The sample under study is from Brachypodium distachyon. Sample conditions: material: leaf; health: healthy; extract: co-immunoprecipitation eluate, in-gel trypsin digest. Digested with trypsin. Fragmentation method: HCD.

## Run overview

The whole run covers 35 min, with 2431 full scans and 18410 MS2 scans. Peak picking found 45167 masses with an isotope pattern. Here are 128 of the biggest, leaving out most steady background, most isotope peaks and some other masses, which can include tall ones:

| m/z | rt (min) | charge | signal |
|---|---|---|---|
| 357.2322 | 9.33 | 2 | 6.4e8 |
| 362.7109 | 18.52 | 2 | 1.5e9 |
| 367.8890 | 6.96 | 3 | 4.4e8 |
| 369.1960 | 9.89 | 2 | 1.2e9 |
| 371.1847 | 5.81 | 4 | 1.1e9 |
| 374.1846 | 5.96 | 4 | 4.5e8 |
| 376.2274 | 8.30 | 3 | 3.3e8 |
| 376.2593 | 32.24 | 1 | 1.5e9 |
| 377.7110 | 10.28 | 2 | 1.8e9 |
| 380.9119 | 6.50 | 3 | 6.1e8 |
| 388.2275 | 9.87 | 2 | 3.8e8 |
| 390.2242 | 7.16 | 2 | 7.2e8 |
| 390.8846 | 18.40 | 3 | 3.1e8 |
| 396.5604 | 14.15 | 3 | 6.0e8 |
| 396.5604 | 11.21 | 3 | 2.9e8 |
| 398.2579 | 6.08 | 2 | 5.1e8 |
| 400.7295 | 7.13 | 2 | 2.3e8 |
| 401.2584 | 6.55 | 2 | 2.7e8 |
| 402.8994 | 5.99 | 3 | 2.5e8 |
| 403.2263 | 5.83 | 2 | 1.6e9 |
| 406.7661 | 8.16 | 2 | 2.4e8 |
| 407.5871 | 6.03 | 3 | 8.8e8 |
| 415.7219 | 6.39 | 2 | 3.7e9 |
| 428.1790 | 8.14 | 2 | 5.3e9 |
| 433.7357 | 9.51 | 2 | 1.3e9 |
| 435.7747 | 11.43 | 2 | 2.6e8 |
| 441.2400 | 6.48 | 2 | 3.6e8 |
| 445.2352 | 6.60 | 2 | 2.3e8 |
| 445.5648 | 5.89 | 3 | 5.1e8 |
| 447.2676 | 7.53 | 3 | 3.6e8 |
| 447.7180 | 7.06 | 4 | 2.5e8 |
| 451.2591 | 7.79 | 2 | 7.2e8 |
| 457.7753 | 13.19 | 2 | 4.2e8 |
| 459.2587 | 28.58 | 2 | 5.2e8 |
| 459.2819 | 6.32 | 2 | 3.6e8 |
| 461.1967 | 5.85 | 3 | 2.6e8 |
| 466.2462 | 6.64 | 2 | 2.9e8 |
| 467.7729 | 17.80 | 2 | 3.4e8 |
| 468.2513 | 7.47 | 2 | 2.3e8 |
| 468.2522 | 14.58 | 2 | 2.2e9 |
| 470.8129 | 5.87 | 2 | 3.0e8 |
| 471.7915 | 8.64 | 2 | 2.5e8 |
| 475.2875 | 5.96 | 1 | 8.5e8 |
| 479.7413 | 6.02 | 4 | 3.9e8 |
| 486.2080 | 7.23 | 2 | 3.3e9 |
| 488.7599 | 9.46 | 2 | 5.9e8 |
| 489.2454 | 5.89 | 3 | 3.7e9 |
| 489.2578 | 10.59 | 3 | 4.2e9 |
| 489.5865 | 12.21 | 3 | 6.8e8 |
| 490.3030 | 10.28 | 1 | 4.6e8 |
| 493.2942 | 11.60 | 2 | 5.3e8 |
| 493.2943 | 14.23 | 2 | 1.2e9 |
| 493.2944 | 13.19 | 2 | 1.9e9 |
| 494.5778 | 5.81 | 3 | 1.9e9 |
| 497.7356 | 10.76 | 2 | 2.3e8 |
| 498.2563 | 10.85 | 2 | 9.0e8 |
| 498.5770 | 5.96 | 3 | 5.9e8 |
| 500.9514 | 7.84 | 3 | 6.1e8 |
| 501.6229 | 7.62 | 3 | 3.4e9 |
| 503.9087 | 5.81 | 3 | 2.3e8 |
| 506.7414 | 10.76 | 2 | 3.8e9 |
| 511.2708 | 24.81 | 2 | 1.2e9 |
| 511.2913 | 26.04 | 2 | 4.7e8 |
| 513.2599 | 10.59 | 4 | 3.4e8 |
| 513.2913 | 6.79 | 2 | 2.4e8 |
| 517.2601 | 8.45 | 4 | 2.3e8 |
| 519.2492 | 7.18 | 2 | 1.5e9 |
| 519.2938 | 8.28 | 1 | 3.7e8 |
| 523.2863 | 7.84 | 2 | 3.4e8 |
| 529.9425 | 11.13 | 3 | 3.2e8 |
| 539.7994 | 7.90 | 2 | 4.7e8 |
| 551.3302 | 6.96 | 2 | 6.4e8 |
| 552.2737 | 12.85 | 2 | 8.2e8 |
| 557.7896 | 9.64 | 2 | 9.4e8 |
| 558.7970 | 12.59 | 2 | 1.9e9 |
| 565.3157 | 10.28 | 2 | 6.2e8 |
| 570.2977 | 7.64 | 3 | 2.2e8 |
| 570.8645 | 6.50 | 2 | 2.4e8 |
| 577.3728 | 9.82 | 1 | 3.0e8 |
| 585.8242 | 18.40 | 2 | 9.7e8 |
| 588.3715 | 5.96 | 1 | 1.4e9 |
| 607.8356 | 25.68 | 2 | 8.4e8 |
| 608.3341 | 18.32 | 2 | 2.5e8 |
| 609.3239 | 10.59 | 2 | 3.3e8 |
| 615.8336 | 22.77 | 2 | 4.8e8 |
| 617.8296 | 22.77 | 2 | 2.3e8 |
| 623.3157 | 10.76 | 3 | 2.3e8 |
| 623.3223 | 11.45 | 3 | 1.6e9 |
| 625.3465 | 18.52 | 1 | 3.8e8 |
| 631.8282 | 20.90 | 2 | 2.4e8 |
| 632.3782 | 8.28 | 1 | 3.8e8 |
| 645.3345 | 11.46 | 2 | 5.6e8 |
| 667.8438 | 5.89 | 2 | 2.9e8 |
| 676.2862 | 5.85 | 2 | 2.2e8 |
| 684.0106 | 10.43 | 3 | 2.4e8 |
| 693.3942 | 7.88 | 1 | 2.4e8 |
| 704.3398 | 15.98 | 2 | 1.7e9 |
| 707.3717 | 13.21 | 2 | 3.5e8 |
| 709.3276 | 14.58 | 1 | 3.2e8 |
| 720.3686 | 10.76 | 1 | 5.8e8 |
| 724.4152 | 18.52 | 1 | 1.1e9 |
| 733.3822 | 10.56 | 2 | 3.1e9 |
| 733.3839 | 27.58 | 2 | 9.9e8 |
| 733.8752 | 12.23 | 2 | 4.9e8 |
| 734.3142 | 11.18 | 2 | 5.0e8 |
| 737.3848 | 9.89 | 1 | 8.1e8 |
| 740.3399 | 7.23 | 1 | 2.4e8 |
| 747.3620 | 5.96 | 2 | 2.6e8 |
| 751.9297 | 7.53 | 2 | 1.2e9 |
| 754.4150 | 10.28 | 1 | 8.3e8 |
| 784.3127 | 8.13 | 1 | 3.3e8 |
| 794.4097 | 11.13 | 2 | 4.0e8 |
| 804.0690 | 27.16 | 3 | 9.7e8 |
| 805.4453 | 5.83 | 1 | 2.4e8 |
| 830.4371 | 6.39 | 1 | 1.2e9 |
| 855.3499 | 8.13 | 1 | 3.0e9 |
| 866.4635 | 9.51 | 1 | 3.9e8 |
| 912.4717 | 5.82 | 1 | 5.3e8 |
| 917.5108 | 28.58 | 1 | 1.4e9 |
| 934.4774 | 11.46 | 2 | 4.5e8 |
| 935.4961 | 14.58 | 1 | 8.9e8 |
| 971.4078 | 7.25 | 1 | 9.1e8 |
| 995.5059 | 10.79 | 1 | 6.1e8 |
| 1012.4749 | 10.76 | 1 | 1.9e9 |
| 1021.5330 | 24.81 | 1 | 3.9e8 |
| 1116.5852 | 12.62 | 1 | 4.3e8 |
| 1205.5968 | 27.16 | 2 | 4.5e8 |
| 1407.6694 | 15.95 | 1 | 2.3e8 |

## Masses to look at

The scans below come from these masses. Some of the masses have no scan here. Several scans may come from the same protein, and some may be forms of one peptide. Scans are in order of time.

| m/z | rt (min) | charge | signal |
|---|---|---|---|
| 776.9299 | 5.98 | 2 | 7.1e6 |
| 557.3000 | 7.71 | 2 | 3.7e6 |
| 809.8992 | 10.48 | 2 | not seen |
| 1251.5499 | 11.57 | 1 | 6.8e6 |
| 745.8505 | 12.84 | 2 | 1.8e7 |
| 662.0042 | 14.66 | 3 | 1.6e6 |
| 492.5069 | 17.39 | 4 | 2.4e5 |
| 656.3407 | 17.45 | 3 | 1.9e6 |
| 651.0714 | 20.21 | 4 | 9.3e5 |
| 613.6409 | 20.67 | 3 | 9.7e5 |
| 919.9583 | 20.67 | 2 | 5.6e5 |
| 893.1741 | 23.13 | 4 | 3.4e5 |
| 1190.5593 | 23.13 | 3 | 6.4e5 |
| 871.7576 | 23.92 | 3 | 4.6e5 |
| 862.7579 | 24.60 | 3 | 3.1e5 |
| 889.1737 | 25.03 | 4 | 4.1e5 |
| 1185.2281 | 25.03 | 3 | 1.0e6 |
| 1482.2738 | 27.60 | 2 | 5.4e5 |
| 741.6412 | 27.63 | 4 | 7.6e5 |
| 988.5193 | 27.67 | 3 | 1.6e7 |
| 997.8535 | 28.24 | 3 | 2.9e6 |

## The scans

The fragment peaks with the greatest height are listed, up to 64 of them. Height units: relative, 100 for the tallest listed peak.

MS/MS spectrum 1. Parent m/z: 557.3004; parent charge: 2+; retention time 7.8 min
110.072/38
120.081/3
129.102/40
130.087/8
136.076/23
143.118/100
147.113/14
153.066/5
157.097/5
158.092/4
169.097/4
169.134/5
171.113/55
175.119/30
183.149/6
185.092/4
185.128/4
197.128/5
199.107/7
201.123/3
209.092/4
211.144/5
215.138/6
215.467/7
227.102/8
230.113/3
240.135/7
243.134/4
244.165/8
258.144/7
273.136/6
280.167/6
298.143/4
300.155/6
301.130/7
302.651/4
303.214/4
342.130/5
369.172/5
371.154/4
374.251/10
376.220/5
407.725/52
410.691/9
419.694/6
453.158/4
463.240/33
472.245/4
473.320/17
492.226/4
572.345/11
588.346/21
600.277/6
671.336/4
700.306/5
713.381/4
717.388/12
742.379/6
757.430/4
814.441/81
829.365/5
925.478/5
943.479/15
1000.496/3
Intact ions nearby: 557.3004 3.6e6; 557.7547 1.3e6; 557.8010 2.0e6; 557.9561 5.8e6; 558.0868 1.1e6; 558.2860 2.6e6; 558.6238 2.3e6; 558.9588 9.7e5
Ranked matches:
  GIEPEDVAKR, probability 99%
Fragment matches:
- 143.118: a2
- 158.092: y1-17
- 171.113: b2
- 175.119: y1
- 199.107: internal-EP-28
- 209.092: internal-EP-18
- 215.138: internal-IE-28
- 227.102: internal-EP
- 243.134: internal-IE
- 300.155: b3
- 303.214: y2
- 342.130: internal-PED
- 374.251: y3
- 407.725: y7(2+)
- 463.240: y8-18(2+)
- 472.245: y8(2+)
- 473.320: y4
- 588.346: y5
- 717.388: y6
- 814.441: y7
- 925.478: y8-18
- 943.479: y8

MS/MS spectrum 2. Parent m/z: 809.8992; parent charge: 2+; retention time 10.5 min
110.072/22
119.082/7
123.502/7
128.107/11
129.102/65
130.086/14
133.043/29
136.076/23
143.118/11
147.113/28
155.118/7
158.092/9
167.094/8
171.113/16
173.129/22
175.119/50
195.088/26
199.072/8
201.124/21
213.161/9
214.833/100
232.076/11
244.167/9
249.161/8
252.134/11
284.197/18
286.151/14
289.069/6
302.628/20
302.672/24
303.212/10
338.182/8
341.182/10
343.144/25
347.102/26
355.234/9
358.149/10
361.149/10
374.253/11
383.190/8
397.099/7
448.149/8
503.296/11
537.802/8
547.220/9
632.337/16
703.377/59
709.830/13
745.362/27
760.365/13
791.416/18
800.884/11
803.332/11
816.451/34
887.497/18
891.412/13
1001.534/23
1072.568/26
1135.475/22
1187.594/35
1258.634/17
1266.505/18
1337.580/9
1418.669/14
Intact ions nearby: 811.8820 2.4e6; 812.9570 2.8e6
Ranked matches:
  VTC(cam)ADANAIAEEARK, probability 99%
Fragment matches:
- 129.102: y1-18
- 130.086: y1-17
- 133.043: Imm-C(cam)
- 147.113: y1
- 173.129: a2
- 201.124: b2
- 303.212: y2
- 343.144: b3-18
- 347.102: internal-C(cam)AD
- 361.149: b3
- 374.253: y3
- 448.149: internal-TC(cam)AD
- 503.296: y4
- 547.220: b5
- 632.337: y5
- 703.377: y6
- 709.830: y13(2+)
- 760.365: y14(2+)
- 800.884: prec-18(2+)
- 803.332: b8
- 816.451: y7
- 887.497: y8
- 1001.534: y9
- 1072.568: y10
- 1187.594: y11
- 1258.634: y12
- 1418.669: y13

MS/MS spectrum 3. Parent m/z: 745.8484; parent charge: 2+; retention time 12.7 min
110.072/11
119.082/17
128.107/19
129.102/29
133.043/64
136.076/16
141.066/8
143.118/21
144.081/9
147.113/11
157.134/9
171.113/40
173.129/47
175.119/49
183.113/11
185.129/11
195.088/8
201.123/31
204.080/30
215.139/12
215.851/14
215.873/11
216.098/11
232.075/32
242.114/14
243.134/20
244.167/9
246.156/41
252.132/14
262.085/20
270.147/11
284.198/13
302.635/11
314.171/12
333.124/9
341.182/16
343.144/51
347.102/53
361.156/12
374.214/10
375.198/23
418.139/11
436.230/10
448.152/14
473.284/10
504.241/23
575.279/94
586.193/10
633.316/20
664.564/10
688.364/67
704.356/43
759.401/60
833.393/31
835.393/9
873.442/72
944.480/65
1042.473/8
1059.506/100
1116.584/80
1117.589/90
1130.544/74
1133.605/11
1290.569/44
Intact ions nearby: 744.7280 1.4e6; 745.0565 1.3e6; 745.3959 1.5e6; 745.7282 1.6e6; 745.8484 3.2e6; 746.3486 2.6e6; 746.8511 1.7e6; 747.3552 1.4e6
Relative to scan 2, the neutral mass is about 128.10 Da lighter. The peaks in common include that scan's b2 and b3. Shifted by that mass: scan 2's y3 to 246.156 (y2 here), y4 to 375.198 (y3 here), y5 to 504.241 (y4 here), y6 to 575.279 (y5 here), y7 to 688.364 (y6 here).
Ranked matches:
  VTC(cam)ADANAIAEEAR, probability 99%
Fragment matches:
- 133.043: Imm-C(cam)
- 157.134: internal-AI-28
- 173.129: a2
- 175.119: y1
- 183.113: b2-18
- 185.129: internal-AI
- 201.123: b2
- 204.080: internal-C(cam)A-28
- 232.075: internal-C(cam)A
- 246.156: y2
- 262.085: internal-TC(cam)
- 314.171: internal-IAE
- 333.124: internal-TC(cam)A
- 343.144: b3-18
- 347.102: internal-C(cam)AD
- 361.156: b3
- 375.198: y3
- 418.139: internal-C(cam)ADA
- 448.152: internal-TC(cam)AD
- 504.241: y4
- 575.279: y5
- 688.364: y6
- 759.401: y7
- 873.442: y8
- 944.480: y9
- 1042.473: y10-17
- 1059.506: y10
- 1130.544: y11
- 1290.569: y12

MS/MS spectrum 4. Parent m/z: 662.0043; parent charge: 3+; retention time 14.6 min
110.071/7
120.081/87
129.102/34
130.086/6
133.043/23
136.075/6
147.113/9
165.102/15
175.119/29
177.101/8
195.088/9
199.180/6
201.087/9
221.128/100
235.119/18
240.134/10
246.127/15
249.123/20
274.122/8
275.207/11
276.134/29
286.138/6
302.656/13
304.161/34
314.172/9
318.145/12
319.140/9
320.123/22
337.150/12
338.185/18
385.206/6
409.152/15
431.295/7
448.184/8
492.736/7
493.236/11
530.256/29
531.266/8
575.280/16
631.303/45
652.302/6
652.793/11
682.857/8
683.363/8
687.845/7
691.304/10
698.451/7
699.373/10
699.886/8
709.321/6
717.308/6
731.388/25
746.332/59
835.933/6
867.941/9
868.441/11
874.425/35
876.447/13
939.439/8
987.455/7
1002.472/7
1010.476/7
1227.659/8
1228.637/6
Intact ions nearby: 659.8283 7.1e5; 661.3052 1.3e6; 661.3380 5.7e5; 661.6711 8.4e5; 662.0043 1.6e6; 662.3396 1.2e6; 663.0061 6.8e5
Ranked matches:
  TFC(cam)IPHGGGGPGM(ox)GPIGVKK picked at isotope +1, probability 90%
Fragment matches:
- 110.071: Imm-H
- 120.081: Imm-F
- 129.102: y1-18
- 130.086: y1-17
- 133.043: Imm-C(cam)
- 147.113: y1
- 221.128: a2
- 249.123: b2
- 275.207: y2
- 409.152: b3
- 431.295: y4
- 682.857: y15(2+)
- 683.363: y15(2+) isotope
- 698.451: y7
- 731.388: y16(2+)
- 867.941: y18(2+)
- 868.441: y18(2+) isotope
- 1227.659: y14

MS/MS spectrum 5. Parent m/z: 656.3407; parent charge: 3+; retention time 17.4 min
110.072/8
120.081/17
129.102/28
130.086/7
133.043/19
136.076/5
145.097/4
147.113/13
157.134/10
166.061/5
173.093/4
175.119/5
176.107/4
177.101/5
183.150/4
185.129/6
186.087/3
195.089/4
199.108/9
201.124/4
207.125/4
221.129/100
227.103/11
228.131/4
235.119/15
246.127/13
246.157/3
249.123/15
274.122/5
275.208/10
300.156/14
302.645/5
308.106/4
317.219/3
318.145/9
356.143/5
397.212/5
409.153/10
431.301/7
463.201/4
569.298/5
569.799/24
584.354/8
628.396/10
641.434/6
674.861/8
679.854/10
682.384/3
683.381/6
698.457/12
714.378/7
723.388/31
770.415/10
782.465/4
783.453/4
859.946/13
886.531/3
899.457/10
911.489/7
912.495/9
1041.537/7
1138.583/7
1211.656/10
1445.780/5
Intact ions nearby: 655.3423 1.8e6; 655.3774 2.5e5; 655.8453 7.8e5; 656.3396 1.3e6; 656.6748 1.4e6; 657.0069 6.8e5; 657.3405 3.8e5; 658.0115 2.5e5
Ranked matches:
  TFC(cam)IPHGGGGPGMGPIGVKK, probability 99%
Fragment matches:
- 110.072: Imm-H
- 120.081: Imm-F
- 129.102: y1-18
- 130.086: y1-17
- 133.043: Imm-C(cam)
- 147.113: y1
- 195.089: internal-HG
- 207.125: internal-PH-28
- 221.129: a2
- 235.119: internal-PH
- 246.127: internal-C(cam)I-28
- 249.123: b2
- 274.122: internal-C(cam)I
- 275.208: y2
- 308.106: internal-FC(cam)
- 409.153: b3
- 431.301: y4
- 641.434: y6
- 674.861: y15(2+)
- 698.457: y7
- 723.388: y16(2+)
- 859.946: y18(2+)
- 1211.656: y14
- 1445.780: y16

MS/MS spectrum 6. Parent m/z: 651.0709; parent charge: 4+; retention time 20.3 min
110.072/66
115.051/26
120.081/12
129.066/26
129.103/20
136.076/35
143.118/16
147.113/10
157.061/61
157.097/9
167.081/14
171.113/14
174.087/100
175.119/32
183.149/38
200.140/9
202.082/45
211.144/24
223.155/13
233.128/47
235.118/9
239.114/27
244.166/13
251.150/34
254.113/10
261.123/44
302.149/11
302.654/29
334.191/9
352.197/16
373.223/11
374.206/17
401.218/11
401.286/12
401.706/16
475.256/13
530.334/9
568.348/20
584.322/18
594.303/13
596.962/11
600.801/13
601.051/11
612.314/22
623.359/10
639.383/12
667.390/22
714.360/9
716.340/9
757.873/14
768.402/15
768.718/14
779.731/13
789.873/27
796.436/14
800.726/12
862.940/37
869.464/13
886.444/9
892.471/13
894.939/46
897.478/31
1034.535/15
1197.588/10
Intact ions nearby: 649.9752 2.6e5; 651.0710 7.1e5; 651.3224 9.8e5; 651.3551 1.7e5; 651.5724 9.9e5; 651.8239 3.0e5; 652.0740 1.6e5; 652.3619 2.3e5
Ranked matches:
  NSPYLTHPIFSM(ox)YHTEHELLR, probability 99%
Fragment matches:
- 110.072: Imm-H
- 120.081: Imm-F
- 136.076: Imm-Y
- 174.087: a2
- 175.119: y1
- 202.082: b2
- 352.197: internal-LTH
- 374.206: internal-PYL
- 401.286: y3
- 475.256: internal-PYLT
- 530.334: y4
- 596.962: y14(3+)
- 600.801: y19(4+)
- 601.051: y19(4+) isotope
- 612.314: internal-PYLTH
- 667.390: y5
- 716.340: y11(2+)
- 757.873: y12-64(2+)
- 789.873: y12(2+)
- 796.436: y6
- 800.726: y19(3+)
- 862.940: y14-64(2+)
- 894.939: y14(2+)
- 897.478: y7
- 1034.535: y8
- 1197.588: y9

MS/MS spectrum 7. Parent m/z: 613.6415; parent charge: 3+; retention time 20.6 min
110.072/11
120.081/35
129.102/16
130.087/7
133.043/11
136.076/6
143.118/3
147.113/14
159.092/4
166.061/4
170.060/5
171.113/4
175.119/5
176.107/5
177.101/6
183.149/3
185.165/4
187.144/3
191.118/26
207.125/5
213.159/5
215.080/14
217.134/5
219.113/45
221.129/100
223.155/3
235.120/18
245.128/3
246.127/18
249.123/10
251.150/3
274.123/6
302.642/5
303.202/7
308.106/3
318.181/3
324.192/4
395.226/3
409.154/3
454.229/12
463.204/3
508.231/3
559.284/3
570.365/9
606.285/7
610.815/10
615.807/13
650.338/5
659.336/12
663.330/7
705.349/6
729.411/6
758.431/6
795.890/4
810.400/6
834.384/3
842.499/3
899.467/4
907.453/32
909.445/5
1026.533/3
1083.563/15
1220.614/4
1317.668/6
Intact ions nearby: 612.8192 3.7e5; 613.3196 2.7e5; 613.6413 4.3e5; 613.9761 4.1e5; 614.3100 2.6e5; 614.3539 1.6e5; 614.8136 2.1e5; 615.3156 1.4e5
Relative to scan 5, the neutral mass is about 128.10 Da lighter. Recurring here: that scan's b2, b3 and y1. Moved by the same mass, divided by the ion's charge: scan 5's y4 to 303.202 (y3 here), y7 to 570.365 (y6 here), y14 to 1083.563 (y13 here), y15(2+) to 610.815 (y14(2+) here), y16 to 1317.668 (y15 here).
Ranked matches:
  TFC(cam)IPHGGGGPGMGPIGVK, probability 99%
Fragment matches:
- 110.072: Imm-H
- 120.081: Imm-F
- 129.102: y1-18
- 130.087: y1-17
- 133.043: Imm-C(cam)
- 143.118: internal-IG-28
- 147.113: y1
- 171.113: internal-IG
- 207.125: internal-PH-28
- 221.129: a2
- 235.120: internal-PH
- 246.127: internal-C(cam)I-28
- 249.123: b2
- 274.123: internal-C(cam)I
- 303.202: y3
- 308.106: internal-FC(cam)
- 409.154: b3
- 463.204: internal-PHGGGG
- 508.231: internal-C(cam)IPH
- 570.365: y6
- 610.815: y14(2+)
- 659.336: y15(2+)
- 758.431: y8
- 795.890: y17(2+)
- 1026.533: y12
- 1083.563: y13
- 1220.614: y14
- 1317.668: y15

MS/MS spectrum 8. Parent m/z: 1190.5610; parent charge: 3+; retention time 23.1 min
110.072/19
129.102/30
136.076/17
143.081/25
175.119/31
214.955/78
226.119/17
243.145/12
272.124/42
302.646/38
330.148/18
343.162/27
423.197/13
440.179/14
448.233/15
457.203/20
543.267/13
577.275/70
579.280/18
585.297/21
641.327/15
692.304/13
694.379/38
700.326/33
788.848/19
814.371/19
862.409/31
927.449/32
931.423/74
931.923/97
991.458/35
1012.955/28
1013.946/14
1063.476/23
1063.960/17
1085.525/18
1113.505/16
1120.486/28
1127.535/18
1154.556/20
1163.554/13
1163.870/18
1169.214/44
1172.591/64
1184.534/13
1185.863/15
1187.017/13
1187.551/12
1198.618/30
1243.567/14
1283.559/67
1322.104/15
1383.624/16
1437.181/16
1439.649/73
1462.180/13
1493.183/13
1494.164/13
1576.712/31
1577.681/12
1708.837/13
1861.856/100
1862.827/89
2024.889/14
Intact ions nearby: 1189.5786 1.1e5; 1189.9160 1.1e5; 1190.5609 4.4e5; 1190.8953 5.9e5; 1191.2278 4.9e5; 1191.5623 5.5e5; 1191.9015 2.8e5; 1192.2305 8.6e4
Ranked matches:
  AAEANKDNLSALM(ox)VTYPSTHGVYEEGIDEIC(cam)R, probability 99%
Fragment matches:
- 110.072: Imm-H
- 136.076: Imm-Y
- 143.081: b2
- 175.119: y1
- 243.145: internal-NK
- 272.124: b3
- 343.162: b4
- 423.197: y7-17(2+)
- 440.179: b5-17
- 448.233: y3
- 457.203: b5
- 543.267: b11(2+)
- 577.275: y4
- 585.297: b6
- 692.304: y5
- 700.326: b7
- 788.848: y13(2+)
- 814.371: b8
- 862.409: y7
- 927.449: b9
- 931.423: y16(2+)
- 931.923: y16(2+) isotope
- 991.458: y8
- 1012.955: y17(2+)
- 1063.476: y18(2+)
- 1085.525: b11
- 1120.486: y9
- 1198.618: b12
- 1283.559: y10
- 1322.104: y23(2+)
- 1439.649: y12
- 1493.183: y26(2+)
- 1576.712: y13
- 1708.837: b16
- 1861.856: y16
- 2024.889: y17

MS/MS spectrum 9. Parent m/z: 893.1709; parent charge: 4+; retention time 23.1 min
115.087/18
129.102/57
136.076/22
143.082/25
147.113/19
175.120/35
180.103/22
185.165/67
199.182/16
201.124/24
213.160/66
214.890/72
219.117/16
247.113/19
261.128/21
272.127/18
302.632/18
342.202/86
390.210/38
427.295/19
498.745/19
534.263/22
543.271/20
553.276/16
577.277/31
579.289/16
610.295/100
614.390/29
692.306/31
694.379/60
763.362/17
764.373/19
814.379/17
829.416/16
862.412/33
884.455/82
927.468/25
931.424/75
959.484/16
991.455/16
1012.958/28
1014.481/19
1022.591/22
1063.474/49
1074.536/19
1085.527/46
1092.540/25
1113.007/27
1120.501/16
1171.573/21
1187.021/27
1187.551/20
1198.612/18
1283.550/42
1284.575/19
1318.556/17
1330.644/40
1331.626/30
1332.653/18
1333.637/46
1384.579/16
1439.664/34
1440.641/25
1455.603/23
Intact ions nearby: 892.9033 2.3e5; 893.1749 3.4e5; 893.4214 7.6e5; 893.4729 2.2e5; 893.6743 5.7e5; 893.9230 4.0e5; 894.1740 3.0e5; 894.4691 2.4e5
The same neutral mass as scan 8, in a different charge state and at about the same time. The peaks in common include scan 8's y7, y8, y9, y10, y12, y16(2+), y17(2+) and y18(2+).
Ranked matches:
  AAEANKDNLSALM(ox)VTYPSTHGVYEEGIDEIC(cam)R, probability 99%
Fragment matches:
- 115.087: a2
- 136.076: Imm-Y
- 143.082: b2
- 175.120: y1
- 272.127: b3
- 498.745: b10-18(2+)
- 534.263: b11-18(2+)
- 543.271: b11(2+)
- 577.277: y4
- 579.289: internal-PSTHGV
- 692.306: y5
- 764.373: b15-18(2+)
- 814.379: b8
- 862.412: y7
- 927.468: b9
- 931.424: y16(2+)
- 991.455: y8
- 1012.958: y17(2+)
- 1014.481: b10
- 1063.474: y18(2+)
- 1085.527: b11
- 1113.007: y19(2+)
- 1120.501: y9
- 1198.612: b12
- 1283.550: y10
- 1439.664: y12

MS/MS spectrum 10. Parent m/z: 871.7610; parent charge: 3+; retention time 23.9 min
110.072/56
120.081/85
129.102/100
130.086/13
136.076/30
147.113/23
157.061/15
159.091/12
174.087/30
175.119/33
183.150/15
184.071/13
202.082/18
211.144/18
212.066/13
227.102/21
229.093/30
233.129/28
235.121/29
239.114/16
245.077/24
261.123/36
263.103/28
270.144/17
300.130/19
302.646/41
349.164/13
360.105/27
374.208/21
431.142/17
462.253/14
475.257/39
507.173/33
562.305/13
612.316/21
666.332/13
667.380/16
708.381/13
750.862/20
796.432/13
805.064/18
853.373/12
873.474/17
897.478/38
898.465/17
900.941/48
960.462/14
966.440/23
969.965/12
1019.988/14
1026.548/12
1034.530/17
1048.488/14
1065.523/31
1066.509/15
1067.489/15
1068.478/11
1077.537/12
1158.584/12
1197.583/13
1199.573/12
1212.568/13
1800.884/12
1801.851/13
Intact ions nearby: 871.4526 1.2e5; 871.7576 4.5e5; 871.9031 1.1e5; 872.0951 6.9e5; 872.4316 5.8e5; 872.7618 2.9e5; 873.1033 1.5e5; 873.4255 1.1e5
Ranked matches:
  NSPYLTHPIFS(fo)MYHTEHELLR, probability 35%
Fragment matches:
- 110.072: Imm-H
- 120.081: Imm-F
- 136.076: Imm-Y
- 174.087: a2
- 175.119: y1
- 184.071: b2-18
- 202.082: b2
- 374.208: internal-PYL
- 475.257: internal-PYLT
- 612.316: internal-PYLTH
- 667.380: y5
- 796.432: y6
- 897.478: y7
- 900.941: y14(2+)
- 960.462: y15-18(2+)
- 1019.988: y16(2+)
- 1034.530: y8
- 1197.583: y9
- 1800.884: y14

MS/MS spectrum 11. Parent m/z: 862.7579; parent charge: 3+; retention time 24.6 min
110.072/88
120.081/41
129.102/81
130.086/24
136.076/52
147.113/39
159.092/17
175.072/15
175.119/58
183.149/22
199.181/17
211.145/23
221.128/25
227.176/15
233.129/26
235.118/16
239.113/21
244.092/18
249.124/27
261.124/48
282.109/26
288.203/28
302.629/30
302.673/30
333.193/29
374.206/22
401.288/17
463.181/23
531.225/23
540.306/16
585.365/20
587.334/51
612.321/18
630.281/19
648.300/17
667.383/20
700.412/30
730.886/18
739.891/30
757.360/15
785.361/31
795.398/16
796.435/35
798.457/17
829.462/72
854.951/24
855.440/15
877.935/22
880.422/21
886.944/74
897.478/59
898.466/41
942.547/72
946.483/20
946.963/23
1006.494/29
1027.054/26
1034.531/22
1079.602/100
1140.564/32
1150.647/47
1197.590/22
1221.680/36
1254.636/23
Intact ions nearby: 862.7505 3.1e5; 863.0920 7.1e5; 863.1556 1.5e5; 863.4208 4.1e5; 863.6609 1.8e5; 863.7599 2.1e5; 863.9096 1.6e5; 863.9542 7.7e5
Compared with scan 6, the neutral mass is about 15.00 Da lighter. Shared peaks include scan 6's y1, y3, y5, y6, y7, y8 and y9.
Ranked matches:
  N(deam)SPYLTHPIFSMYHTEHELLR, probability 95%
Fragment matches:
- 110.072: Imm-H
- 120.081: Imm-F
- 136.076: Imm-Y
- 175.072: a2
- 175.119: y1
- 282.109: b3-18
- 288.203: y2
- 374.206: internal-PYL
- 401.288: y3
- 463.181: b4
- 667.383: y5
- 795.398: y19(3+)
- 796.435: y6
- 877.935: y14-18(2+)
- 886.944: y14(2+)
- 897.478: y7
- 946.963: y15-17(2+)
- 1006.494: b9-18
- 1034.531: y8
- 1197.590: y9

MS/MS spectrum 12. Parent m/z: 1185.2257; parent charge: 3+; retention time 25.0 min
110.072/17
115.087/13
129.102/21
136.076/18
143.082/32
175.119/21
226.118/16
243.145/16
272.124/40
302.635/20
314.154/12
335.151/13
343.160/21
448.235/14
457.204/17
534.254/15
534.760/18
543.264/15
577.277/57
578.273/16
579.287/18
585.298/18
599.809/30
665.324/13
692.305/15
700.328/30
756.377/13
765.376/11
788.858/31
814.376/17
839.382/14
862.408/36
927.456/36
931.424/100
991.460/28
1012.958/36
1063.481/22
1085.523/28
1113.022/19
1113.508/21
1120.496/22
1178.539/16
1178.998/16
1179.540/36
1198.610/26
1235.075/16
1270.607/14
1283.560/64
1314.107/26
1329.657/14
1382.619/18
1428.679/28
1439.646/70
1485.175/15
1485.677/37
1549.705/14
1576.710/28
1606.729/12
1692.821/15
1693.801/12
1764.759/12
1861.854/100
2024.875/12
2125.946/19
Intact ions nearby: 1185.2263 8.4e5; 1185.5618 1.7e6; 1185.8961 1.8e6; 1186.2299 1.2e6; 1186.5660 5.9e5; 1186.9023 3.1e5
Compared with scan 9, the neutral mass is about 16.00 Da lighter. The peaks in common include scan 9's y8, y9, y10, y12, y16(2+), y17(2+), y18(2+) and y19(2+).
Ranked matches:
  AAEANKDNLSALMVTYPSTHGVYEEGIDEIC(cam)R, probability 99%
Fragment matches:
- 110.072: Imm-H
- 115.087: a2
- 136.076: Imm-Y
- 143.082: b2
- 175.119: y1
- 243.145: internal-NK
- 272.124: b3
- 335.151: y2
- 343.160: b4
- 448.235: y3
- 457.204: b5
- 534.254: b11-18(2+)
- 534.760: b11-17(2+)
- 543.264: b11(2+)
- 577.277: y4
- 579.287: internal-PSTHGV
- 585.298: b6
- 599.809: b12(2+)
- 665.324: b13(2+)
- 692.305: y5
- 700.328: b7
- 756.377: b15-18(2+)
- 765.376: b15(2+)
- 788.858: y13(2+)
- 814.376: b8
- 839.382: y14(2+)
- 862.408: y7
- 927.456: b9
- 931.424: y16(2+)
- 991.460: y8
- 1012.958: y17(2+)
- 1063.481: y18(2+)
- 1085.523: b11
- 1113.022: y19(2+)
- 1120.496: y9
- 1178.539: y20(2+)
- 1179.540: prec-17(3+)
- 1198.610: b12
- 1235.075: y21(2+)
- 1270.607: y22(2+)
- 1283.560: y10
- 1314.107: y23(2+)
- 1329.657: b13
- 1382.619: y11
- 1439.646: y12
- 1485.175: y26(2+)
- 1485.677: y26(2+) isotope
- 1576.710: y13
- 1692.821: b16
- 1861.854: y16
- 2125.946: y18

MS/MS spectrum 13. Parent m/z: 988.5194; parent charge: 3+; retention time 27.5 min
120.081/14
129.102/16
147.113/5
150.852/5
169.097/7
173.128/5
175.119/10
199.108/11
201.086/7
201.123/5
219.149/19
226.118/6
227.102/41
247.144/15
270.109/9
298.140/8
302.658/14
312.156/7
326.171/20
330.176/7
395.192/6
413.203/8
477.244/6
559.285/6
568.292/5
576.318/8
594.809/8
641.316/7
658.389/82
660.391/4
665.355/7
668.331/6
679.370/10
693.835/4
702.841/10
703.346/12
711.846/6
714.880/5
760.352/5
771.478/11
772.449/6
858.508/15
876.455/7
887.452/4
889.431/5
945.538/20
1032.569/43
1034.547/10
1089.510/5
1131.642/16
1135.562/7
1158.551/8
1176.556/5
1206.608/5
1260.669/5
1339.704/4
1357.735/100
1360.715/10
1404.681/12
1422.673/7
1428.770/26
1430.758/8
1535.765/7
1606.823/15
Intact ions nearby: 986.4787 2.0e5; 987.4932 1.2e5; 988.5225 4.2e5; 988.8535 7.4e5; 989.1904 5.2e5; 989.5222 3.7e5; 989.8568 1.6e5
Ranked matches:
  VFSGGKPVDFTAESIAPEVSSSIPSSLVR, probability 99%
Fragment matches:
- 120.081: Imm-F
- 169.097: internal-AP
- 173.128: internal-SI-28
- 175.119: y1
- 199.108: internal-PE-28
- 201.086: internal-AE
- 201.123: internal-SI
- 219.149: a2
- 227.102: internal-PE
- 247.144: b2
- 298.140: internal-APE
- 312.156: internal-PVD
- 326.171: internal-PEV
- 330.176: internal-SGGK
- 413.203: internal-PEVS
- 559.285: b6-17
- 568.292: b11(2+)
- 576.318: b6
- 594.809: b12-18(2+)
- 658.389: y6
- 668.331: b13(2+)
- 679.370: y13(2+)
- 702.841: b14-18(2+)
- 703.346: b14-17(2+)
- 711.846: b14(2+)
- 714.880: y14(2+)
- 771.478: y7
- 772.449: b8
- 858.508: y8
- 887.452: b9
- 945.538: y9
- 1032.569: y10
- 1034.547: b10
- 1131.642: y11
- 1135.562: b11
- 1206.608: b12
- 1260.669: y12
- 1339.704: y13-18
- 1357.735: y13
- 1404.681: b14-18
- 1422.673: b14
- 1428.770: y14
- 1535.765: b15
- 1606.823: b16

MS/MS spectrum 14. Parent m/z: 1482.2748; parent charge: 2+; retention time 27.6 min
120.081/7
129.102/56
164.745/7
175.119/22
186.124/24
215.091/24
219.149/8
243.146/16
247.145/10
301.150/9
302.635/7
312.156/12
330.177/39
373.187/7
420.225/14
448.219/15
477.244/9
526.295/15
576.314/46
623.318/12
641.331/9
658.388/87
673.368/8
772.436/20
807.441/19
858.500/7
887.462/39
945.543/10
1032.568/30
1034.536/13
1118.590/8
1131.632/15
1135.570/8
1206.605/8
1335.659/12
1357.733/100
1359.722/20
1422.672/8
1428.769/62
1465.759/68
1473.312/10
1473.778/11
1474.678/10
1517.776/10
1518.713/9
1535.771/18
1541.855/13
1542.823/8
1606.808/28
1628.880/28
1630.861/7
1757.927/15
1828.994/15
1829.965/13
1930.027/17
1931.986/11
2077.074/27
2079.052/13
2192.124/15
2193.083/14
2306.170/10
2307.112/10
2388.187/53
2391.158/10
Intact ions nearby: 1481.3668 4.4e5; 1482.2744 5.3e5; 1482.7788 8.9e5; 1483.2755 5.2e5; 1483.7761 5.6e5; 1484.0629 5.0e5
The same neutral mass as scan 13, at another charge and at about the same time. Recurring here: scan 13's y1, y6, y8, y9, y10, y11, y13 and y14.
Ranked matches:
  VFSGGKPVDFTAESIAPEVSSSIPSSLVR, probability 99%
Fragment matches:
- 120.081: Imm-F
- 175.119: y1
- 186.124: internal-GK
- 219.149: a2
- 243.146: internal-GGK
- 247.145: b2
- 312.156: internal-PVD
- 330.177: internal-SGGK
- 373.187: b4-18
- 420.225: a5
- 448.219: b5
- 576.314: b6
- 658.388: y6
- 673.368: b7
- 772.436: b8
- 858.500: y8
- 887.462: b9
- 945.543: y9
- 1032.568: y10
- 1034.536: b10
- 1131.632: y11
- 1135.570: b11
- 1206.605: b12
- 1335.659: b13
- 1357.733: y13
- 1422.672: b14
- 1428.769: y14
- 1473.778: prec-17(2+)
- 1517.776: b15-18
- 1535.771: b15
- 1541.855: y15
- 1606.808: b16
- 1628.880: y16
- 1757.927: y17
- 1828.994: y18
- 1930.027: y19
- 1931.986: b19
- 2077.074: y20
- 2192.124: y21
- 2193.083: b22
- 2306.170: b23
- 2388.187: y23

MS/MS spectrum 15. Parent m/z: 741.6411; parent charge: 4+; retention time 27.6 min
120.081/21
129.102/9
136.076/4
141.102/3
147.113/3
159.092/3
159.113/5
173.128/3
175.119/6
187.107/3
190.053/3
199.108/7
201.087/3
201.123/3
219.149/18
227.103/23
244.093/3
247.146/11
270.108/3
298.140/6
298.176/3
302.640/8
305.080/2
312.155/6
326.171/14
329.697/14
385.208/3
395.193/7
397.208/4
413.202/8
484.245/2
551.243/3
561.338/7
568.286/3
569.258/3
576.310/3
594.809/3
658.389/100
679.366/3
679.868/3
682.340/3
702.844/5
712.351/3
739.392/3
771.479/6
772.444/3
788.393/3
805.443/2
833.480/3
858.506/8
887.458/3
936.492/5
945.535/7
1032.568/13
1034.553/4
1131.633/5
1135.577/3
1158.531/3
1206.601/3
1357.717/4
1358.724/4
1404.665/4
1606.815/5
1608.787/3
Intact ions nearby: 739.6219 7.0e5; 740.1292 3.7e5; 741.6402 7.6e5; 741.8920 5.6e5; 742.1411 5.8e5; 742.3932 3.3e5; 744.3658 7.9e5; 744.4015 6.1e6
Same neutral mass as scan 14, at another charge and at about the same time. Recurring here: that scan's b16, y1, y6, y8, y9, y10, y11 and y13.
Ranked matches:
  VFSGGKPVDFTAESIAPEVSSSIPSSLVR, probability 99%
Fragment matches:
- 120.081: Imm-F
- 159.113: internal-VS-28
- 173.128: internal-SI-28
- 175.119: y1
- 187.107: internal-VS
- 199.108: internal-PE-28
- 201.087: internal-AE
- 201.123: internal-SI
- 219.149: a2
- 227.103: internal-PE
- 247.146: b2
- 298.140: internal-APE
- 298.176: internal-SIP
- 312.155: internal-PVD
- 326.171: internal-PEV
- 329.697: y6(2+)
- 385.208: internal-SSIP
- 397.208: internal-APEV
- 413.202: internal-PEVS
- 561.338: y5
- 568.286: b11(2+)
- 576.310: b6
- 594.809: b12-18(2+)
- 658.389: y6
- 679.366: y13(2+)
- 679.868: y13(2+) isotope
- 702.844: b14-18(2+)
- 771.479: y7
- 772.444: b8
- 858.506: y8
- 887.458: b9
- 945.535: y9
- 1032.568: y10
- 1131.633: y11
- 1135.577: b11
- 1206.601: b12
- 1357.717: y13
- 1358.724: y13 isotope
- 1404.665: b14-18
- 1606.815: b16

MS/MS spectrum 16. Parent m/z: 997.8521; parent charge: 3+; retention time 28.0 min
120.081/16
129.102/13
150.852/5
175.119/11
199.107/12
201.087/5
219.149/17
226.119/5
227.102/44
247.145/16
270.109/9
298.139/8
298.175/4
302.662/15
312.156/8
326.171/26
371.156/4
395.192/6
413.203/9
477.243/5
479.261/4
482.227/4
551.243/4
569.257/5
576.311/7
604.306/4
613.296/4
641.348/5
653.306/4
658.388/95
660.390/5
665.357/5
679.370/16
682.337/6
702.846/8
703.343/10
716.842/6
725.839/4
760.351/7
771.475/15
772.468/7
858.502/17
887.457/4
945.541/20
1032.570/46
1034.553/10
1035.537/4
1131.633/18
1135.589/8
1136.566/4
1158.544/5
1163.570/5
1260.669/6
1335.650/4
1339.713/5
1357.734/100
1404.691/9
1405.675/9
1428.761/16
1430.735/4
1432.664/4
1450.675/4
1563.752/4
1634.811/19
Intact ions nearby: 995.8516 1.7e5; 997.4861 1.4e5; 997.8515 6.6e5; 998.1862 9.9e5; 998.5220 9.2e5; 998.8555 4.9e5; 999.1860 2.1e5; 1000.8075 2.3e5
Compared with scan 13, the neutral mass is about 28.00 Da heavier. Shared peaks include that scan's y8, y9, y10, y11, y12, y13, y13(2+) and y14. Moved by the same mass, divided by the ion's charge: that scan's b14 to 1450.675, b14(2+) to 725.839, b15 to 1563.752, b16 to 1634.811.
Ranked matches:
  VFSGGKPVDFTAES(fo)IAPEVSSSIPSSLVR, probability 60%
  VFSGGKPVDFT(fo)AESIAPEVSSSIPSSLVR, probability 25%
Positional isomers that this scan does not fully resolve.
Fragment matches (best match):
- 120.081: Imm-F
- 175.119: y1
- 199.107: internal-PE-28
- 201.087: internal-AE
- 219.149: a2
- 227.102: internal-PE
- 247.145: b2
- 298.139: internal-APE
- 298.175: internal-SIP
- 312.156: internal-PVD
- 326.171: internal-PEV
- 413.203: internal-PEVS
- 576.311: b6
- 658.388: y6
- 679.370: y13(2+)
- 716.842: b14-18(2+)
- 725.839: b14(2+)
- 771.475: y7
- 858.502: y8
- 887.457: b9
- 945.541: y9
- 1032.570: y10
- 1131.633: y11
- 1135.589: b11
- 1260.669: y12
- 1335.650: b13
- 1339.713: y13-18
- 1357.734: y13
- 1428.761: y14
- 1432.664: b14-18
- 1450.675: b14
- 1563.752: b15
- 1634.811: b16

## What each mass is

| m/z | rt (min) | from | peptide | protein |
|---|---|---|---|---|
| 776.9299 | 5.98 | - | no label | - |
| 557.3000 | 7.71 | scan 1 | GIEPEDVAKR | Glycine cleavage system P protein (I1HQW3) |
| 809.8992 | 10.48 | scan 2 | VTC(cam)ADANAIAEEARK | Glycine cleavage system P protein (I1HQW3) |
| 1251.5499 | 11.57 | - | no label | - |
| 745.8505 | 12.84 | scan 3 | VTC(cam)ADANAIAEEAR | Glycine cleavage system P protein (I1HQW3) |
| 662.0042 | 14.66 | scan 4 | TFC(cam)IPHGGGGPGM(ox)GPIGVKK picked at isotope +1 | Glycine cleavage system P protein (I1HQW3) |
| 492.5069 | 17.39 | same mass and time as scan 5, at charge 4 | TFC(cam)IPHGGGGPGMGPIGVKK | Glycine cleavage system P protein (I1HQW3) |
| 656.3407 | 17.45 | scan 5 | TFC(cam)IPHGGGGPGMGPIGVKK | Glycine cleavage system P protein (I1HQW3) |
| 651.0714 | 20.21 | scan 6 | NSPYLTHPIFSM(ox)YHTEHELLR | Glycine cleavage system P protein (I1HQW3) |
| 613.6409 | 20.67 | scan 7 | TFC(cam)IPHGGGGPGMGPIGVK | Glycine cleavage system P protein (I1HQW3) |
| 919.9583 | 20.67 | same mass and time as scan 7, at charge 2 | TFC(cam)IPHGGGGPGMGPIGVK | Glycine cleavage system P protein (I1HQW3) |
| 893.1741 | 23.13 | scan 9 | AAEANKDNLSALM(ox)VTYPSTHGVYEEGIDEIC(cam)R | Glycine cleavage system P protein (I1HQW3) |
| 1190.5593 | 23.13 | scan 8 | AAEANKDNLSALM(ox)VTYPSTHGVYEEGIDEIC(cam)R | Glycine cleavage system P protein (I1HQW3) |
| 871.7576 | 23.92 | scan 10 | NSPYLTHPIFS(fo)MYHTEHELLR (only a guess) | Glycine cleavage system P protein (I1HQW3), if the peptide is right |
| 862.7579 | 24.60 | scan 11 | N(deam)SPYLTHPIFSMYHTEHELLR | Glycine cleavage system P protein (I1HQW3) |
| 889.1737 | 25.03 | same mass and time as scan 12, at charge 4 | AAEANKDNLSALMVTYPSTHGVYEEGIDEIC(cam)R | Glycine cleavage system P protein (I1HQW3) |
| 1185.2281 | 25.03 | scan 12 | AAEANKDNLSALMVTYPSTHGVYEEGIDEIC(cam)R | Glycine cleavage system P protein (I1HQW3) |
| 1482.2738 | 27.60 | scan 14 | VFSGGKPVDFTAESIAPEVSSSIPSSLVR | Glycine cleavage system P protein (I1HQW3) |
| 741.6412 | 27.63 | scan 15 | VFSGGKPVDFTAESIAPEVSSSIPSSLVR | Glycine cleavage system P protein (I1HQW3) |
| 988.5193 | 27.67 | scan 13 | VFSGGKPVDFTAESIAPEVSSSIPSSLVR | Glycine cleavage system P protein (I1HQW3) |
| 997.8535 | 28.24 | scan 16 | VFSGGKPVDFTAES(fo)IAPEVSSSIPSSLVR (site uncertain) | Glycine cleavage system P protein (I1HQW3) |

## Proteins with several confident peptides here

- Scans 1, 2, 3, 4, 5, 6, 7, 8, 9, 11, 12, 13, 14, 15 and 16: 8 peptides of Glycine cleavage system P protein (LOC100845191, I1HQW3). These scans cover residues 453-467, 499-548, 696-727, 767-786 and 890-899 of its 1033 residues. Scan 10 may belong here too.